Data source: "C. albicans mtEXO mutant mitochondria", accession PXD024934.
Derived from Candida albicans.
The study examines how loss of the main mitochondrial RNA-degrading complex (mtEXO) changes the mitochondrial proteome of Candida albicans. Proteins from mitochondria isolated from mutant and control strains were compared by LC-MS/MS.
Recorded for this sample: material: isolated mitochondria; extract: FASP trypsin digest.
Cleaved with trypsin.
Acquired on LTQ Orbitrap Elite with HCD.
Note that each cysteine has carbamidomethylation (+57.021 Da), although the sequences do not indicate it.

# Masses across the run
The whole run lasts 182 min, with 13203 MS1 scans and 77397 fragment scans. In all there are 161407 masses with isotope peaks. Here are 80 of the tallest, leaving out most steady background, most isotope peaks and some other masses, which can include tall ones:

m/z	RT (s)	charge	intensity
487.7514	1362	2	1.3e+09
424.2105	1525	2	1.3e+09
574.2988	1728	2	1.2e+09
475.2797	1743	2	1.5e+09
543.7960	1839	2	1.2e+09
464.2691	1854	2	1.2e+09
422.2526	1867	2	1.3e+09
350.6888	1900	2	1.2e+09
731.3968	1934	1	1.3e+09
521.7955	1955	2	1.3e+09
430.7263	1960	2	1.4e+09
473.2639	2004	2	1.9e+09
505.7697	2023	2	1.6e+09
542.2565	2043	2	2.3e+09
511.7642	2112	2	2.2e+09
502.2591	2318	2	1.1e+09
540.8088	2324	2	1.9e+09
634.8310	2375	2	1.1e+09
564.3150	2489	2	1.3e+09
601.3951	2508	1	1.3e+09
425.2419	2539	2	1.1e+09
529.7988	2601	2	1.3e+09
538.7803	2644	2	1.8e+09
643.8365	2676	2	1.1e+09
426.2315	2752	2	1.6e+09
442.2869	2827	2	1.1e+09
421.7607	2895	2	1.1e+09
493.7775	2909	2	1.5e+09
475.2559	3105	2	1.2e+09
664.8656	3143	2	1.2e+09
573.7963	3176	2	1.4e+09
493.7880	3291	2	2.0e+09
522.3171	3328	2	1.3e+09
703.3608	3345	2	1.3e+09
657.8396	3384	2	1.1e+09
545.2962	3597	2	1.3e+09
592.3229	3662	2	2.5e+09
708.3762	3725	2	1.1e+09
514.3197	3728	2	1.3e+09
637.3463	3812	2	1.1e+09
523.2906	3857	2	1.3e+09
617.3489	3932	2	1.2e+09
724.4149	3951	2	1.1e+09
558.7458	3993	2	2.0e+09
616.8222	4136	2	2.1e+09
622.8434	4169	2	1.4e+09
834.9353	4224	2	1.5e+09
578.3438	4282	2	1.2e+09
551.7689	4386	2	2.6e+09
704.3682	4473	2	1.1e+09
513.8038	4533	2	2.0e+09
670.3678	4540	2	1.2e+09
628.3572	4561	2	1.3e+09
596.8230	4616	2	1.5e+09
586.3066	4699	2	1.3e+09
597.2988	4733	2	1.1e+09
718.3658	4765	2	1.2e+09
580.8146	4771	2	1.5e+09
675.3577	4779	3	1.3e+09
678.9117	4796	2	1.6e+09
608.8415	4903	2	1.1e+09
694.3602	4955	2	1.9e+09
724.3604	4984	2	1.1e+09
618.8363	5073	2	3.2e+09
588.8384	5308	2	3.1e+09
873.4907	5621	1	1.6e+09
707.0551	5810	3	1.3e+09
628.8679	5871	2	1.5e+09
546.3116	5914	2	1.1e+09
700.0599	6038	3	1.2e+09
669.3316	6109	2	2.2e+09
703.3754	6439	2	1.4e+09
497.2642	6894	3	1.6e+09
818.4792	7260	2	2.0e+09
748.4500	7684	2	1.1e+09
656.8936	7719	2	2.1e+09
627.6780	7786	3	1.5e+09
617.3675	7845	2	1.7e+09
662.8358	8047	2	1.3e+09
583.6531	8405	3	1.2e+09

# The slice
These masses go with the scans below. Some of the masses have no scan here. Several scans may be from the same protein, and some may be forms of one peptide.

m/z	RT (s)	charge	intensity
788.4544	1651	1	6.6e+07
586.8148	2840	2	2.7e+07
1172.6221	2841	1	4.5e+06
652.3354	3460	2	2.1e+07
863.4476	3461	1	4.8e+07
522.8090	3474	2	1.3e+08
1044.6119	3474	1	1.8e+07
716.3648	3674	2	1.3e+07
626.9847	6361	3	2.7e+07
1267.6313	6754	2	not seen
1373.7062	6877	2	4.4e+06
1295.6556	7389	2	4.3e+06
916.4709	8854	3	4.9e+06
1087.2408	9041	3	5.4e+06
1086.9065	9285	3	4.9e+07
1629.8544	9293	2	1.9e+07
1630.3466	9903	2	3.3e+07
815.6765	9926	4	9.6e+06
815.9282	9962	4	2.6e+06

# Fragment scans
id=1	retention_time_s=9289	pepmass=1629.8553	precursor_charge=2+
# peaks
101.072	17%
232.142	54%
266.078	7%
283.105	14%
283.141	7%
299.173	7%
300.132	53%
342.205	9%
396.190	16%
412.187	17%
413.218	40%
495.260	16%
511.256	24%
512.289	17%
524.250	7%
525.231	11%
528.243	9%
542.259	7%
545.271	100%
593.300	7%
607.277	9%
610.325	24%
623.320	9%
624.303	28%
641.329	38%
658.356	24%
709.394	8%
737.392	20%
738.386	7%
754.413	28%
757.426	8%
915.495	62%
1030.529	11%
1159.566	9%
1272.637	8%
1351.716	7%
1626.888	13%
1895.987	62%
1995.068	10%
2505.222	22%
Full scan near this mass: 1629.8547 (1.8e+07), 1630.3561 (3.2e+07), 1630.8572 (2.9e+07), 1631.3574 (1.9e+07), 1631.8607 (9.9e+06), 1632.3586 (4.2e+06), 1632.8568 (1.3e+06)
Top candidate: NGQLVEIPANEVVPGDILQLEDGTVIPTDGR, probability 0.99
Protein: Plasma membrane ATPase 1 (PMA1, P28877)
Fragment matches:
* 101.072 = imm Q
* 232.142 = y2
* 283.105 = b3-NH3
* 283.141 = internal-PAN
* 299.173 = internal-GQL
* 300.132 = b3
* 342.205 = internal-LVE
* 396.190 = b4-NH3
* 412.187 = internal-PANE
* 413.218 = b4
* 495.260 = b5-NH3
* 511.256 = internal-PANEV
* 512.289 = b5
* 528.243 = y5-NH3
* 545.271 = y5
* 610.325 = internal-PANEVV
* 623.320 = b6-H2O
* 624.303 = b6-NH3
* 641.329 = b6
* 658.356 = y6
* 737.392 = b7-NH3
* 754.413 = b7
* 757.426 = y7
* 915.495 = y9
* 1030.529 = y10
* 1159.566 = y11
* 1626.888 = y15
* 1895.987 = y18
* 1995.068 = y19

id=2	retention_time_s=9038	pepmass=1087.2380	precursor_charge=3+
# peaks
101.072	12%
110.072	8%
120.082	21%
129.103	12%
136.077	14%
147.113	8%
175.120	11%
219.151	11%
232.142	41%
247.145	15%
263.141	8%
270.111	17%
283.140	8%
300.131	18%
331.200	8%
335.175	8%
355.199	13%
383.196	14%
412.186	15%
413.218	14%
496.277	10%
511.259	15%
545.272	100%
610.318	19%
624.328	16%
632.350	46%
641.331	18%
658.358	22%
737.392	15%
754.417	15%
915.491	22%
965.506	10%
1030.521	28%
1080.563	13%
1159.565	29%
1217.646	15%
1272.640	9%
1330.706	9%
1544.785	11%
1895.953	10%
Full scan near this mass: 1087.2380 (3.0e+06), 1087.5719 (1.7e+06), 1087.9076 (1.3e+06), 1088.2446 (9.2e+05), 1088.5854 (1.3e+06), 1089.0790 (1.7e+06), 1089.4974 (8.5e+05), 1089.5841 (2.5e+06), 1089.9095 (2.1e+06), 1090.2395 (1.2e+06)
Top candidate: NGQLVEIPANEVVPGDILQLEDGTVIPTDGR isolated at M+1, probability 0.80 / NGQLVEIPAN(deam)EVVPGDILQLEDGTVIPTDGR, probability 0.10
Protein: Plasma membrane ATPase 1 (PMA1, P28877)
Fragment matches for the leading candidate:
* 101.072 = imm Q
* 175.120 = y1
* 232.142 = y2
* 270.111 = internal-PGD
* 283.140 = internal-PAN
* 300.131 = b3
* 383.196 = internal-PGDI
* 412.186 = internal-PANE
* 413.218 = b4
* 496.277 = internal-PGDIL
* 545.272 = y5
* 641.331 = b6
* 658.358 = y6
* 737.392 = b7-NH3
* 754.417 = b7
* 915.491 = y9
* 1030.521 = y10
* 1159.565 = y11
* 1272.640 = y12
* 1895.953 = y18

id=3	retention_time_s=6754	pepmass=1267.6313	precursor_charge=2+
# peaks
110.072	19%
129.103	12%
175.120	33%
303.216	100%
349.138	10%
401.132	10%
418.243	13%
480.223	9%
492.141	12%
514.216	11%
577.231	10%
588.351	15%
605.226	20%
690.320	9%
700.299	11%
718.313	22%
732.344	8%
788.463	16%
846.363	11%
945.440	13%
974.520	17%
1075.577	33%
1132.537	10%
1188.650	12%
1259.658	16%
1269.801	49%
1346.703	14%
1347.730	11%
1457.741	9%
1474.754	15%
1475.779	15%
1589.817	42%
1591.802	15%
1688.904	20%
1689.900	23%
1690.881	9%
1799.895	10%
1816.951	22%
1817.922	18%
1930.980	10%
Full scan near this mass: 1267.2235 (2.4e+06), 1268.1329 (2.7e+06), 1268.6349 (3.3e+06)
Top candidate: SEDCLLQVDQSAITGESLAVDKR, probability 0.99
Protein: Plasma membrane ATPase 1 (PMA1, P28877)
Fragment matches:
* 175.120 = y1
* 303.216 = y2
* 418.243 = y3
* 492.141 = b4
* 577.231 = a5
* 588.351 = y5
* 605.226 = b5
* 690.320 = a6
* 700.299 = b6-H2O
* 718.313 = b6
* 788.463 = y7
* 846.363 = b7
* 945.440 = b8
* 974.520 = y9
* 1075.577 = y10
* 1188.650 = y11
* 1589.817 = y15
* 1688.904 = y16
* 1689.900 = y16 13C
* 1816.951 = y17

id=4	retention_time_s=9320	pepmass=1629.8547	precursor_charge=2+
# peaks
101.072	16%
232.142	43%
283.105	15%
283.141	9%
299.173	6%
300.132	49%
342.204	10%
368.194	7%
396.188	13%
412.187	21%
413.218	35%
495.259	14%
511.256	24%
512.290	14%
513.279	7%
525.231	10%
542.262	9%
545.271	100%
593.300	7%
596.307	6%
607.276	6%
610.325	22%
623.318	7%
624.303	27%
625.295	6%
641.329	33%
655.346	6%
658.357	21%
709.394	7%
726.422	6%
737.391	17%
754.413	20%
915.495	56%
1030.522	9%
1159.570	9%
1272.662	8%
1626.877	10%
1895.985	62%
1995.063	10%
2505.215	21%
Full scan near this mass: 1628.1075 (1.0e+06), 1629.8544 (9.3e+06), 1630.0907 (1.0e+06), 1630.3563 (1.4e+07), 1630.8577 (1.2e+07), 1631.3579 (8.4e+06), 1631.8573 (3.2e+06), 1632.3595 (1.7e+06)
Same precursor as scan 1. Shared peaks include scan 1's y5, y6, y9, y10, y11, y15, y18 and y19.
Top candidate: NGQLVEIPANEVVPGDILQLEDGTVIPTDGR, probability 0.99
Protein: Plasma membrane ATPase 1 (PMA1, P28877)
Fragment matches:
* 101.072 = imm Q
* 232.142 = y2
* 283.105 = b3-NH3
* 283.141 = internal-PAN
* 299.173 = internal-GQL
* 300.132 = b3
* 342.204 = internal-LVE
* 396.188 = b4-NH3
* 412.187 = internal-PANE
* 413.218 = b4
* 495.259 = b5-NH3
* 511.256 = internal-PANEV
* 512.290 = b5
* 545.271 = y5
* 610.325 = internal-PANEVV
* 623.318 = b6-H2O
* 624.303 = b6-NH3
* 641.329 = b6
* 658.357 = y6
* 726.422 = a7
* 737.391 = b7-NH3
* 754.413 = b7
* 915.495 = y9
* 1030.522 = y10
* 1159.570 = y11
* 1272.662 = y12
* 1626.877 = y15
* 1895.985 = y18
* 1995.063 = y19

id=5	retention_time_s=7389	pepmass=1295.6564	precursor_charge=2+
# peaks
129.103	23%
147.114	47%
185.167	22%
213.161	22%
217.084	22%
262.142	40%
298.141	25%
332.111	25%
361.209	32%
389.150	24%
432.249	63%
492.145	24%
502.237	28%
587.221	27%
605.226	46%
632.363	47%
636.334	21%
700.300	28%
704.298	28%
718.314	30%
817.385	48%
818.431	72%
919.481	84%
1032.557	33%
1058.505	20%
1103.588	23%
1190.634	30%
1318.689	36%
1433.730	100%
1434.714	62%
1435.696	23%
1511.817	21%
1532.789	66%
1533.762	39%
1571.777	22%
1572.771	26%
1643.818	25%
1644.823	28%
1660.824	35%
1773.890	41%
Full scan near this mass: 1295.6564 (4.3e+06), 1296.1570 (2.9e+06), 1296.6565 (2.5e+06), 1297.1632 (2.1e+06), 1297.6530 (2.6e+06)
Top candidate: IVSEDCLLQVDQSAITGESLAVDK, probability 0.99
Protein: Plasma membrane ATPase 1 (PMA1, P28877)
Fragment matches:
* 129.103 = y1-H2O
* 147.114 = y1
* 185.167 = a2
* 213.161 = b2
* 217.084 = internal-SE
* 262.142 = y2
* 332.111 = internal-SED
* 361.209 = y3
* 389.150 = internal-DCL
* 432.249 = y4
* 492.145 = internal-SEDC
* 502.237 = internal-DCLL
* 632.363 = y6
* 704.298 = b6
* 817.385 = b7
* 818.431 = y8
* 919.481 = y9
* 1032.557 = y10
* 1103.588 = y11
* 1190.634 = y12
* 1318.689 = y13
* 1433.730 = y14
* 1532.789 = y15
* 1643.818 = y16-NH3
* 1644.823 = y16-NH3 13C
* 1660.824 = y16

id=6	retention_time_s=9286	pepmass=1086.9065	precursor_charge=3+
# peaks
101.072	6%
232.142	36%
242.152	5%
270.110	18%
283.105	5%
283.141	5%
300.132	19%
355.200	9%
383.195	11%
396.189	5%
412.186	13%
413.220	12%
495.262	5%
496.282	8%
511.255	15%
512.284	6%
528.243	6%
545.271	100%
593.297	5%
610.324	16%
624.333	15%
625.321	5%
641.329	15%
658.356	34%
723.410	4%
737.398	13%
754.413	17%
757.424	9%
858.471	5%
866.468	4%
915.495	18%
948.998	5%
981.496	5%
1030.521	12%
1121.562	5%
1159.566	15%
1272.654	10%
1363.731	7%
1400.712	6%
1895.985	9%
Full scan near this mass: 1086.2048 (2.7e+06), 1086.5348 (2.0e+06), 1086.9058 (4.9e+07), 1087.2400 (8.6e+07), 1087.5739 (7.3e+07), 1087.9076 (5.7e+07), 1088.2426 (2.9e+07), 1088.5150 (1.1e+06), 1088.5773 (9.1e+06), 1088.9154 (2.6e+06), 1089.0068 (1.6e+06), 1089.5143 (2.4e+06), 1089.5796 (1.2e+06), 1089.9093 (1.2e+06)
The same neutral mass as scan 1, at another charge and at about the same time. Shared peaks include that scan's y2, y5, y6, y7, y9, y10, y11 and y18.
Top candidate: NGQLVEIPANEVVPGDILQLEDGTVIPTDGR, probability 0.99
Protein: Plasma membrane ATPase 1 (PMA1, P28877)
Fragment matches:
* 101.072 = imm Q
* 232.142 = y2
* 242.152 = internal-QL
* 270.110 = internal-PGD
* 283.105 = b3-NH3
* 283.141 = internal-PAN
* 300.132 = b3
* 383.195 = internal-PGDI
* 396.189 = b4-NH3
* 412.186 = internal-PANE
* 413.220 = b4
* 495.262 = b5-NH3
* 496.282 = internal-PGDIL
* 511.255 = internal-PANEV
* 512.284 = b5
* 528.243 = y5-NH3
* 545.271 = y5
* 610.324 = internal-PANEVV
* 641.329 = b6
* 658.356 = y6
* 754.413 = b7
* 757.424 = y7
* 858.471 = y8
* 915.495 = y9
* 1030.521 = y10
* 1159.566 = y11
* 1272.654 = y12
* 1363.731 = b13
* 1400.712 = y13
* 1895.985 = y18

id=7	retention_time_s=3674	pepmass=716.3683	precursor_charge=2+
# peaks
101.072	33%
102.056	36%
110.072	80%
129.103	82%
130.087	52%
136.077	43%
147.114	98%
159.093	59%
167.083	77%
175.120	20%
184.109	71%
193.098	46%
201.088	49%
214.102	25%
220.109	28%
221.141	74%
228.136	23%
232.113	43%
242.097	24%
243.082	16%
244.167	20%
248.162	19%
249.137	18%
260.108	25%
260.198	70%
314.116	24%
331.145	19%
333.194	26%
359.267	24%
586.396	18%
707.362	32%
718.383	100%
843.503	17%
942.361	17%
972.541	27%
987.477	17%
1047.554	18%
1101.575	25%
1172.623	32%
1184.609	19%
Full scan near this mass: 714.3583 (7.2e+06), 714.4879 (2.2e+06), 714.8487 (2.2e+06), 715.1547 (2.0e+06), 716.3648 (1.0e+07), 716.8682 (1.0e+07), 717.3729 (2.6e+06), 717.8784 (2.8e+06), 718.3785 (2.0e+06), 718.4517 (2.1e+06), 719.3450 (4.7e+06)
Top candidate: QMAEEQENLVLK, probability 0.99
Protein: Plasma membrane ATPase 1 (PMA1, P28877)
Fragment matches:
* 101.072 = a1
* 102.056 = imm E
* 129.103 = y1-H2O
* 130.087 = y1-NH3
* 147.114 = y1
* 232.113 = a2
* 242.097 = b2-H2O
* 243.082 = b2-NH3
* 260.108 = b2
* 260.198 = y2
* 314.116 = b3-NH3
* 331.145 = b3
* 359.267 = y3
* 586.396 = y5
* 707.362 = parent-H2O^2
* 843.503 = y7
* 942.361 = b8-H2O
* 972.541 = y8
* 1101.575 = y9
* 1172.623 = y10

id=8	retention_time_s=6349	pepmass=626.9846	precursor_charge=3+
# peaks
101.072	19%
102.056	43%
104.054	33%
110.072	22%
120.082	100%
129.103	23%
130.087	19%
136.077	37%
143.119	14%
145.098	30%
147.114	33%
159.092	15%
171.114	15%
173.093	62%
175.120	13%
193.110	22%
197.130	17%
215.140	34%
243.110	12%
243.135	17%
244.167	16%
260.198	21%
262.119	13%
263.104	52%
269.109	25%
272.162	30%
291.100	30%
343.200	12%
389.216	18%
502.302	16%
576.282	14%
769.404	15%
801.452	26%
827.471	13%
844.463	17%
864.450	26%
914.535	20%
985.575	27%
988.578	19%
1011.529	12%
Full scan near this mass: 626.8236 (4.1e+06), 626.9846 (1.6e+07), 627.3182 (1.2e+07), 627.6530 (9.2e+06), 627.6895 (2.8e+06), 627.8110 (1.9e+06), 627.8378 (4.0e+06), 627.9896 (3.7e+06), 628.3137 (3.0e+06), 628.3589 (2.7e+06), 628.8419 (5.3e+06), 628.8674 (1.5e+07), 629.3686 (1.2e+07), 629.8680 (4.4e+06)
Top candidate: YGLNQMAEEQENLVLK, probability 0.60 / none of these, probability 0.40
Protein: Plasma membrane ATPase 1 (PMA1, P28877), if the peptide is right
Fragment matches:
* 101.072 = imm Q
* 102.056 = imm E
* 104.054 = imm M
* 129.103 = y1-H2O
* 130.087 = y1-NH3
* 136.077 = imm Y
* 147.114 = y1
* 260.198 = y2
* 576.282 = b5

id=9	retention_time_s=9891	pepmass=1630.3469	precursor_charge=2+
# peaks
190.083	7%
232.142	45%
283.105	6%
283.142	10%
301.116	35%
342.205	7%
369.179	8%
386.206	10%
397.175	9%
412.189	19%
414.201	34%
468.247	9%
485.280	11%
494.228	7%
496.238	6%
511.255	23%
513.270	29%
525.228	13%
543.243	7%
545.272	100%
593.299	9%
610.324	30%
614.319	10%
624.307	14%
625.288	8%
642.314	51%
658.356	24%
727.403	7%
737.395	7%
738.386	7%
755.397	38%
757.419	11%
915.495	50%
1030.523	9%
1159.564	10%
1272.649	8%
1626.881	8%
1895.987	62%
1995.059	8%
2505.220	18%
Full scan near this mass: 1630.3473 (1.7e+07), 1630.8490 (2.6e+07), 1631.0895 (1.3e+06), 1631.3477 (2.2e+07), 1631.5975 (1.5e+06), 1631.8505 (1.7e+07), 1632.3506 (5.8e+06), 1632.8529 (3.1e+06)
Relative to scan 6, the neutral mass is about 0.98 Da heavier. Shared peaks include that scan's y5, y6, y7, y9, y10, y11, y12 and y18. Shifted by that mass: that scan's b3 to 301.116, b4 to 414.201, b5 to 513.270, b6 to 642.314, b7 to 755.397.
Top candidate: N(deam)GQLVEIPANEVVPGDILQLEDGTVIPTDGR, probability 0.80 / NGQ(deam)LVEIPANEVVPGDILQLEDGTVIPTDGR, probability 0.10
Protein: Plasma membrane ATPase 1 (PMA1, P28877)
Fragment matches for the leading candidate:
* 232.142 = y2
* 283.105 = b3-H2O
* 283.142 = internal-PAN
* 301.116 = b3
* 342.205 = internal-LVE
* 369.179 = internal-VPGD
* 386.206 = a4
* 397.175 = b4-NH3
* 414.201 = b4
* 496.238 = b5-NH3
* 511.255 = internal-PANEV
* 513.270 = b5
* 545.272 = y5
* 610.324 = internal-PANEVV
* 614.319 = a6
* 624.307 = b6-H2O
* 625.288 = b6-NH3
* 642.314 = b6
* 658.356 = y6
* 727.403 = a7
* 755.397 = b7
* 757.419 = y7
* 915.495 = y9
* 1030.523 = y10
* 1159.564 = y11
* 1272.649 = y12
* 1626.881 = y15
* 1895.987 = y18
* 1995.059 = y19

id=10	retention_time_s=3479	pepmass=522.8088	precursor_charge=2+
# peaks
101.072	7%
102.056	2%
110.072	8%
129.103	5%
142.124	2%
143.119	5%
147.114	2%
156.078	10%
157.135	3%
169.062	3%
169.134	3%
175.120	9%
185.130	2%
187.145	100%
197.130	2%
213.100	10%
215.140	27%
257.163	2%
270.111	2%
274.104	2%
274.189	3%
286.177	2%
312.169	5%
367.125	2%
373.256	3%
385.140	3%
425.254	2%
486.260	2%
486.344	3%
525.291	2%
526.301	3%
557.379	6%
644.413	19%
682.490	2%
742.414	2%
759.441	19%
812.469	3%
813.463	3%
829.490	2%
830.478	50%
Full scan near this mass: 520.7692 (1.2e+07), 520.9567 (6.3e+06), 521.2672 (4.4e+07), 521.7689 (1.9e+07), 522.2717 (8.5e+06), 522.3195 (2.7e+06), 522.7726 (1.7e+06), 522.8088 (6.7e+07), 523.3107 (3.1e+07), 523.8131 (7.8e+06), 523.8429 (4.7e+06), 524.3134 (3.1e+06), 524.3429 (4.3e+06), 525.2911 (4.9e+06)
Top candidate: TLAN(deam)SALVVR, probability 0.99
Protein: Plasma membrane ATPase 1 (PMA1, P28877)
Fragment matches:
* 157.135 = internal-LA-CO
* 175.120 = y1
* 185.130 = internal-LA
* 187.145 = a2
* 197.130 = b2-H2O
* 215.140 = b2
* 257.163 = y2-NH3
* 274.104 = internal-AN(deam)S
* 274.189 = y2
* 286.177 = b3
* 373.256 = y3
* 486.344 = y4
* 557.379 = y5
* 644.413 = y6
* 742.414 = y7-NH3
* 759.441 = y7
* 812.469 = y8-H2O
* 830.478 = y8

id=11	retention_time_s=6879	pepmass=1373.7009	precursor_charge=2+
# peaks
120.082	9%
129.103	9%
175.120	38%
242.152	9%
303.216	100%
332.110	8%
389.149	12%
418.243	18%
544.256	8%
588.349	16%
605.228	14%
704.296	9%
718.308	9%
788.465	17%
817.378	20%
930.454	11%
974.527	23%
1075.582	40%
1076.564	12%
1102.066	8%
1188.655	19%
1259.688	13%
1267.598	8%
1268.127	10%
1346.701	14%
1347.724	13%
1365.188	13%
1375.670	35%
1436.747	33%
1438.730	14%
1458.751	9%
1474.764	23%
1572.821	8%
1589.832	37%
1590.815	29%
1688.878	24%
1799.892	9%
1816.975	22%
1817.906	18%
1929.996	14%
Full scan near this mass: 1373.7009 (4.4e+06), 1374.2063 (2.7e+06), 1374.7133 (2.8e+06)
Compared with scan 5, the neutral mass is about 156.09 Da heavier. The peaks in common include scan 5's b6 and b7. Shifted by that mass: scan 5's y4 to 588.349 (y5 here), y6 to 788.465 (y7 here), y8 to 974.527 (y9 here), y9 to 1075.582 (y10 here), y10 to 1188.655 (y11 here).
Top candidate: IVSEDCLLQVDQSAITGESLAVDKR, probability 0.99
Protein: Plasma membrane ATPase 1 (PMA1, P28877)
Fragment matches:
* 175.120 = y1
* 242.152 = internal-LQ
* 303.216 = y2
* 332.110 = internal-SED
* 389.149 = internal-DCL
* 418.243 = y3
* 544.256 = b5
* 588.349 = y5
* 704.296 = b6
* 788.465 = y7
* 817.378 = b7
* 930.454 = b8
* 974.527 = y9
* 1075.582 = y10
* 1102.066 = y20^2
* 1188.655 = y11
* 1259.688 = y12
* 1346.701 = y13
* 1365.188 = parent-NH3^2
* 1474.764 = y14
* 1589.832 = y15
* 1688.878 = y16
* 1799.892 = y17-NH3
* 1816.975 = y17
* 1929.996 = y18

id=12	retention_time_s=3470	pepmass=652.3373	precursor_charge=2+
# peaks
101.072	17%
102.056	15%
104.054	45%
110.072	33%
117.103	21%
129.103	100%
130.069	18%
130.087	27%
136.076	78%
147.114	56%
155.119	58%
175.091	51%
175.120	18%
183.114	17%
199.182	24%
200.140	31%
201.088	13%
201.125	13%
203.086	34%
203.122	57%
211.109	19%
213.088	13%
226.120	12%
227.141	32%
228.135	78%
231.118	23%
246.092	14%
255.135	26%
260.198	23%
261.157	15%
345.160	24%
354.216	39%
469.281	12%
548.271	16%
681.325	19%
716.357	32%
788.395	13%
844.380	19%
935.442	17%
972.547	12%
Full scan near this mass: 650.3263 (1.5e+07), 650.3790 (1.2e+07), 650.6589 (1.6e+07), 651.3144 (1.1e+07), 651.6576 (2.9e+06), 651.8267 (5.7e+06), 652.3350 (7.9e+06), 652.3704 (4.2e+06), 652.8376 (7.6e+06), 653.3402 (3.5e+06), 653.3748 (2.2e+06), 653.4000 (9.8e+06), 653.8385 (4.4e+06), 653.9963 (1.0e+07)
Compared with scan 7, the neutral mass is about 128.06 Da lighter. Recurring here: that scan's y1, y2 and y8. Moved by the same mass: scan 7's b3 to 203.086 (b2 here).
Top candidate: MAEEQENLVLK, probability 0.70 / none of these, probability 0.30
Protein: Plasma membrane ATPase 1 (PMA1, P28877), if the peptide is right
Fragment matches:
* 101.072 = imm Q
* 102.056 = imm E
* 104.054 = imm M
* 129.103 = y1-H2O
* 130.087 = y1-NH3
* 147.114 = y1
* 175.091 = a2
* 203.086 = b2
* 260.198 = y2
* 972.547 = y8

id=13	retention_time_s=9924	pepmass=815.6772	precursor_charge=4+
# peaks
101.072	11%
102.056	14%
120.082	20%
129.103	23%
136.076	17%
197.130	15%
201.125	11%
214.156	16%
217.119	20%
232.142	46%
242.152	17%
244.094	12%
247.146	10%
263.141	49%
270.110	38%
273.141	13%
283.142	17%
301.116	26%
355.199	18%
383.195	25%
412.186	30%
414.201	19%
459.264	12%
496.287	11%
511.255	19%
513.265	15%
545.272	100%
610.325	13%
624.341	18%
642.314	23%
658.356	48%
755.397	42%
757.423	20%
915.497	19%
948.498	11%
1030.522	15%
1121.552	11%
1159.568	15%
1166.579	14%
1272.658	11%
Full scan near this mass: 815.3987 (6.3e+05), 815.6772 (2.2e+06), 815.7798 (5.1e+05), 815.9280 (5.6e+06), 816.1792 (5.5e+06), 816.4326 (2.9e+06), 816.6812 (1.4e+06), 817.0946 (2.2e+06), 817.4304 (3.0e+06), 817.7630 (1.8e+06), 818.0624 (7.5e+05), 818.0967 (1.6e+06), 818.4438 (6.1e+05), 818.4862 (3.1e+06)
Against scan 6, the neutral mass is about 0.98 Da heavier. Recurring here: scan 6's y2, y5, y6, y7, y9, y10, y11 and y12. Shifted by that mass: that scan's b3 to 301.116, b4 to 414.201, b5 to 513.265, b6 to 642.314, b7 to 755.397.
Top candidate: N(deam)GQLVEIPANEVVPGDILQLEDGTVIPTDGR, probability 0.95
Protein: Plasma membrane ATPase 1 (PMA1, P28877)
Fragment matches:
* 101.072 = imm Q
* 102.056 = imm E
* 197.130 = internal-VP
* 201.125 = internal-TV
* 214.156 = internal-QL-CO
* 232.142 = y2
* 242.152 = internal-QL
* 244.094 = internal-NE
* 270.110 = internal-PGD
* 273.141 = y5^2
* 283.142 = internal-PAN
* 301.116 = b3
* 383.195 = internal-PGDI
* 412.186 = internal-PANE
* 414.201 = b4
* 511.255 = internal-PANEV
* 513.265 = b5
* 545.272 = y5
* 610.325 = internal-PANEVV
* 624.341 = internal-PGDILQ
* 642.314 = b6
* 658.356 = y6
* 755.397 = b7
* 757.423 = y7
* 915.497 = y9
* 948.498 = y18^2
* 1030.522 = y10
* 1159.568 = y11
* 1166.579 = b11
* 1272.658 = y12

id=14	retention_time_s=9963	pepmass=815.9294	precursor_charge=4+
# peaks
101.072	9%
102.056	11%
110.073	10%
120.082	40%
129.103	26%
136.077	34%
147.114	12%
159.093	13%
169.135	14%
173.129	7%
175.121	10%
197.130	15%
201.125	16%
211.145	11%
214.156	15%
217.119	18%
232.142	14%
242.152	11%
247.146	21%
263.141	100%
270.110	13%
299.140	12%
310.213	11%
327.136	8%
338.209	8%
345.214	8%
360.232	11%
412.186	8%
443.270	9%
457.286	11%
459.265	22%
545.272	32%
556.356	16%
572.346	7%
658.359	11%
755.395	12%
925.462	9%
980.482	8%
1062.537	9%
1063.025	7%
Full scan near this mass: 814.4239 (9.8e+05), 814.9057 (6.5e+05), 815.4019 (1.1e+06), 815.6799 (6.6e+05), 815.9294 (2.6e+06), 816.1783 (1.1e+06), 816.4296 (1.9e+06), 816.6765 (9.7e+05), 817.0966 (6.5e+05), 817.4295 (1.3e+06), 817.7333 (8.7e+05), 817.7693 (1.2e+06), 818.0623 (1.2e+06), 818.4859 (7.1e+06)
Top candidate: N(deam)GQLVEIPANEVVPGDILQLEDGTVIPTDGR isolated at M+1, probability 0.30 / none of these, probability 0.70
Protein: Plasma membrane ATPase 1 (PMA1, P28877), if the peptide is right
Fragment matches:
* 101.072 = imm Q
* 102.056 = imm E
* 175.121 = y1
* 232.142 = y2
* 545.272 = y5
* 658.359 = y6
* 755.395 = b7

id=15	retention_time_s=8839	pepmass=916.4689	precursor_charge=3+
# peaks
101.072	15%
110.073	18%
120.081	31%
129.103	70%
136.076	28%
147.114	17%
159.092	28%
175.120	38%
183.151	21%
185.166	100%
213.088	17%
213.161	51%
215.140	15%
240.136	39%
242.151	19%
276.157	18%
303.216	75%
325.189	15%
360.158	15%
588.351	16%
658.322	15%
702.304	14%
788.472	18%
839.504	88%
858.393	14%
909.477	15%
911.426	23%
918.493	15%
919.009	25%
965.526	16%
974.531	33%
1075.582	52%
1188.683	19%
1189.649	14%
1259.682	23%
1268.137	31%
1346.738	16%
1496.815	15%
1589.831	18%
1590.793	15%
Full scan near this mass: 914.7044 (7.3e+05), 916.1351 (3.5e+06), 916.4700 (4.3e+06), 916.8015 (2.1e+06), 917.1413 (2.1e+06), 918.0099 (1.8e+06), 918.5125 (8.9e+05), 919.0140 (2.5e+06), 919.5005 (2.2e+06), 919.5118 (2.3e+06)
Top candidate: IVSEDCLLQ(deam)VDQSAITGESLAVDKR, probability 0.40 / IVSEDCLLQVDQ(deam)SAITGESLAVDKR, probability 0.25 / IVSEDCLLQVDQSAITGESLAVDKR isolated at M+1, probability 0.15 / none of these, probability 0.20
Protein: Plasma membrane ATPase 1 (PMA1, P28877), if the peptide is right
Fragment matches for the leading candidate:
* 101.072 = imm Q
* 175.120 = y1
* 185.166 = a2
* 213.161 = b2
* 215.140 = internal-IT
* 303.216 = y2
* 588.351 = y5
* 788.472 = y7
* 909.477 = y17^2
* 974.531 = y9
* 1075.582 = y10
* 1268.137 = y23^2
* 1346.738 = y13
* 1589.831 = y15

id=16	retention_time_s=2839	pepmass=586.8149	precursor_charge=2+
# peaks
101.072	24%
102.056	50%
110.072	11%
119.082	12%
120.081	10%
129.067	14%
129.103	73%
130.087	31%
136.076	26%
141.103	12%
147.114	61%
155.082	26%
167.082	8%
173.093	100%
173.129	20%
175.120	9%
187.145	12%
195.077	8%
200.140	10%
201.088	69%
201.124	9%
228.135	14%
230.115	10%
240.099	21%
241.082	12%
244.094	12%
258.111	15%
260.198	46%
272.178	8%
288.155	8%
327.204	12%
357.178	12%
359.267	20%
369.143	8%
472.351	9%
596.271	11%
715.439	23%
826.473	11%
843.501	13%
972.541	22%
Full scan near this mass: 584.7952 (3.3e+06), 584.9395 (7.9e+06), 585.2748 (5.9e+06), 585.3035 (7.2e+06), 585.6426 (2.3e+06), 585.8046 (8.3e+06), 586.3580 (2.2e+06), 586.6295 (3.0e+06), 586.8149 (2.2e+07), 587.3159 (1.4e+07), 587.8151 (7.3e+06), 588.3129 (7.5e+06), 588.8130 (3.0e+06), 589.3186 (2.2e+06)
Against scan 7, this peptide measures about 259.11 Da lighter. Shared peaks include scan 7's y1, y2, y3, y7 and y8.
Top candidate: AEEQENLVLK, probability 0.99
Protein: Plasma membrane ATPase 1 (PMA1, P28877)
Fragment matches:
* 101.072 = imm Q
* 102.056 = imm E
* 129.103 = y1-H2O
* 130.087 = y1-NH3
* 147.114 = y1
* 173.093 = a2
* 200.140 = internal-NL-CO
* 201.088 = b2
* 228.135 = internal-NL
* 230.115 = internal-EQ-CO
* 240.099 = internal-EQ-H2O
* 244.094 = internal-EN
* 258.111 = internal-EQ
* 260.198 = y2
* 327.204 = internal-NLV
* 357.178 = internal-ENL
* 359.267 = y3
* 472.351 = y4
* 715.439 = y6
* 826.473 = y7-NH3
* 843.501 = y7
* 972.541 = y8

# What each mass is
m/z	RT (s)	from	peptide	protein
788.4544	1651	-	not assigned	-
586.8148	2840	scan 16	AEEQENLVLK	PMA1
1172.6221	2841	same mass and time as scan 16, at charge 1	AEEQENLVLK	PMA1
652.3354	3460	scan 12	MAEEQENLVLK (uncertain)	PMA1, if the peptide is right
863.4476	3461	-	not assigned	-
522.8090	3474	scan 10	TLAN(deam)SALVVR	PMA1
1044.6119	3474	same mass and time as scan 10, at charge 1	TLAN(deam)SALVVR	PMA1
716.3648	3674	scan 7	QMAEEQENLVLK	PMA1
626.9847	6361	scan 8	YGLNQMAEEQENLVLK (uncertain)	PMA1, if the peptide is right
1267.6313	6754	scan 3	SEDCLLQVDQSAITGESLAVDKR	PMA1
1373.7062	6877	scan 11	IVSEDCLLQVDQSAITGESLAVDKR	PMA1
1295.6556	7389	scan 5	IVSEDCLLQVDQSAITGESLAVDK	PMA1
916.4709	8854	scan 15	IVSEDCLLQ(deam)VDQSAITGESLAVDKR (only a guess)	PMA1, if the peptide is right
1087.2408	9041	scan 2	NGQLVEIPANEVVPGDILQLEDGTVIPTDGR isolated at M+1 (modification uncertain)	PMA1
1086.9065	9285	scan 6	NGQLVEIPANEVVPGDILQLEDGTVIPTDGR	PMA1
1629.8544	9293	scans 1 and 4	NGQLVEIPANEVVPGDILQLEDGTVIPTDGR	PMA1
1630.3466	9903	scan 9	N(deam)GQLVEIPANEVVPGDILQLEDGTVIPTDGR (site uncertain)	PMA1
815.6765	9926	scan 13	N(deam)GQLVEIPANEVVPGDILQLEDGTVIPTDGR	PMA1
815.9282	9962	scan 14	N(deam)GQLVEIPANEVVPGDILQLEDGTVIPTDGR isolated at M+1 (only a guess)	PMA1, if the peptide is right

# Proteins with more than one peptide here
- Scans 1, 2, 3, 4, 5, 6, 7, 9, 10, 11, 13 and 16: 7 peptides of Plasma membrane ATPase 1 (PMA1, P28877). These scans cover residues 81-92 and 152-217 of its 895 residues. Scans 8, 12, 14 and 15 may belong here too.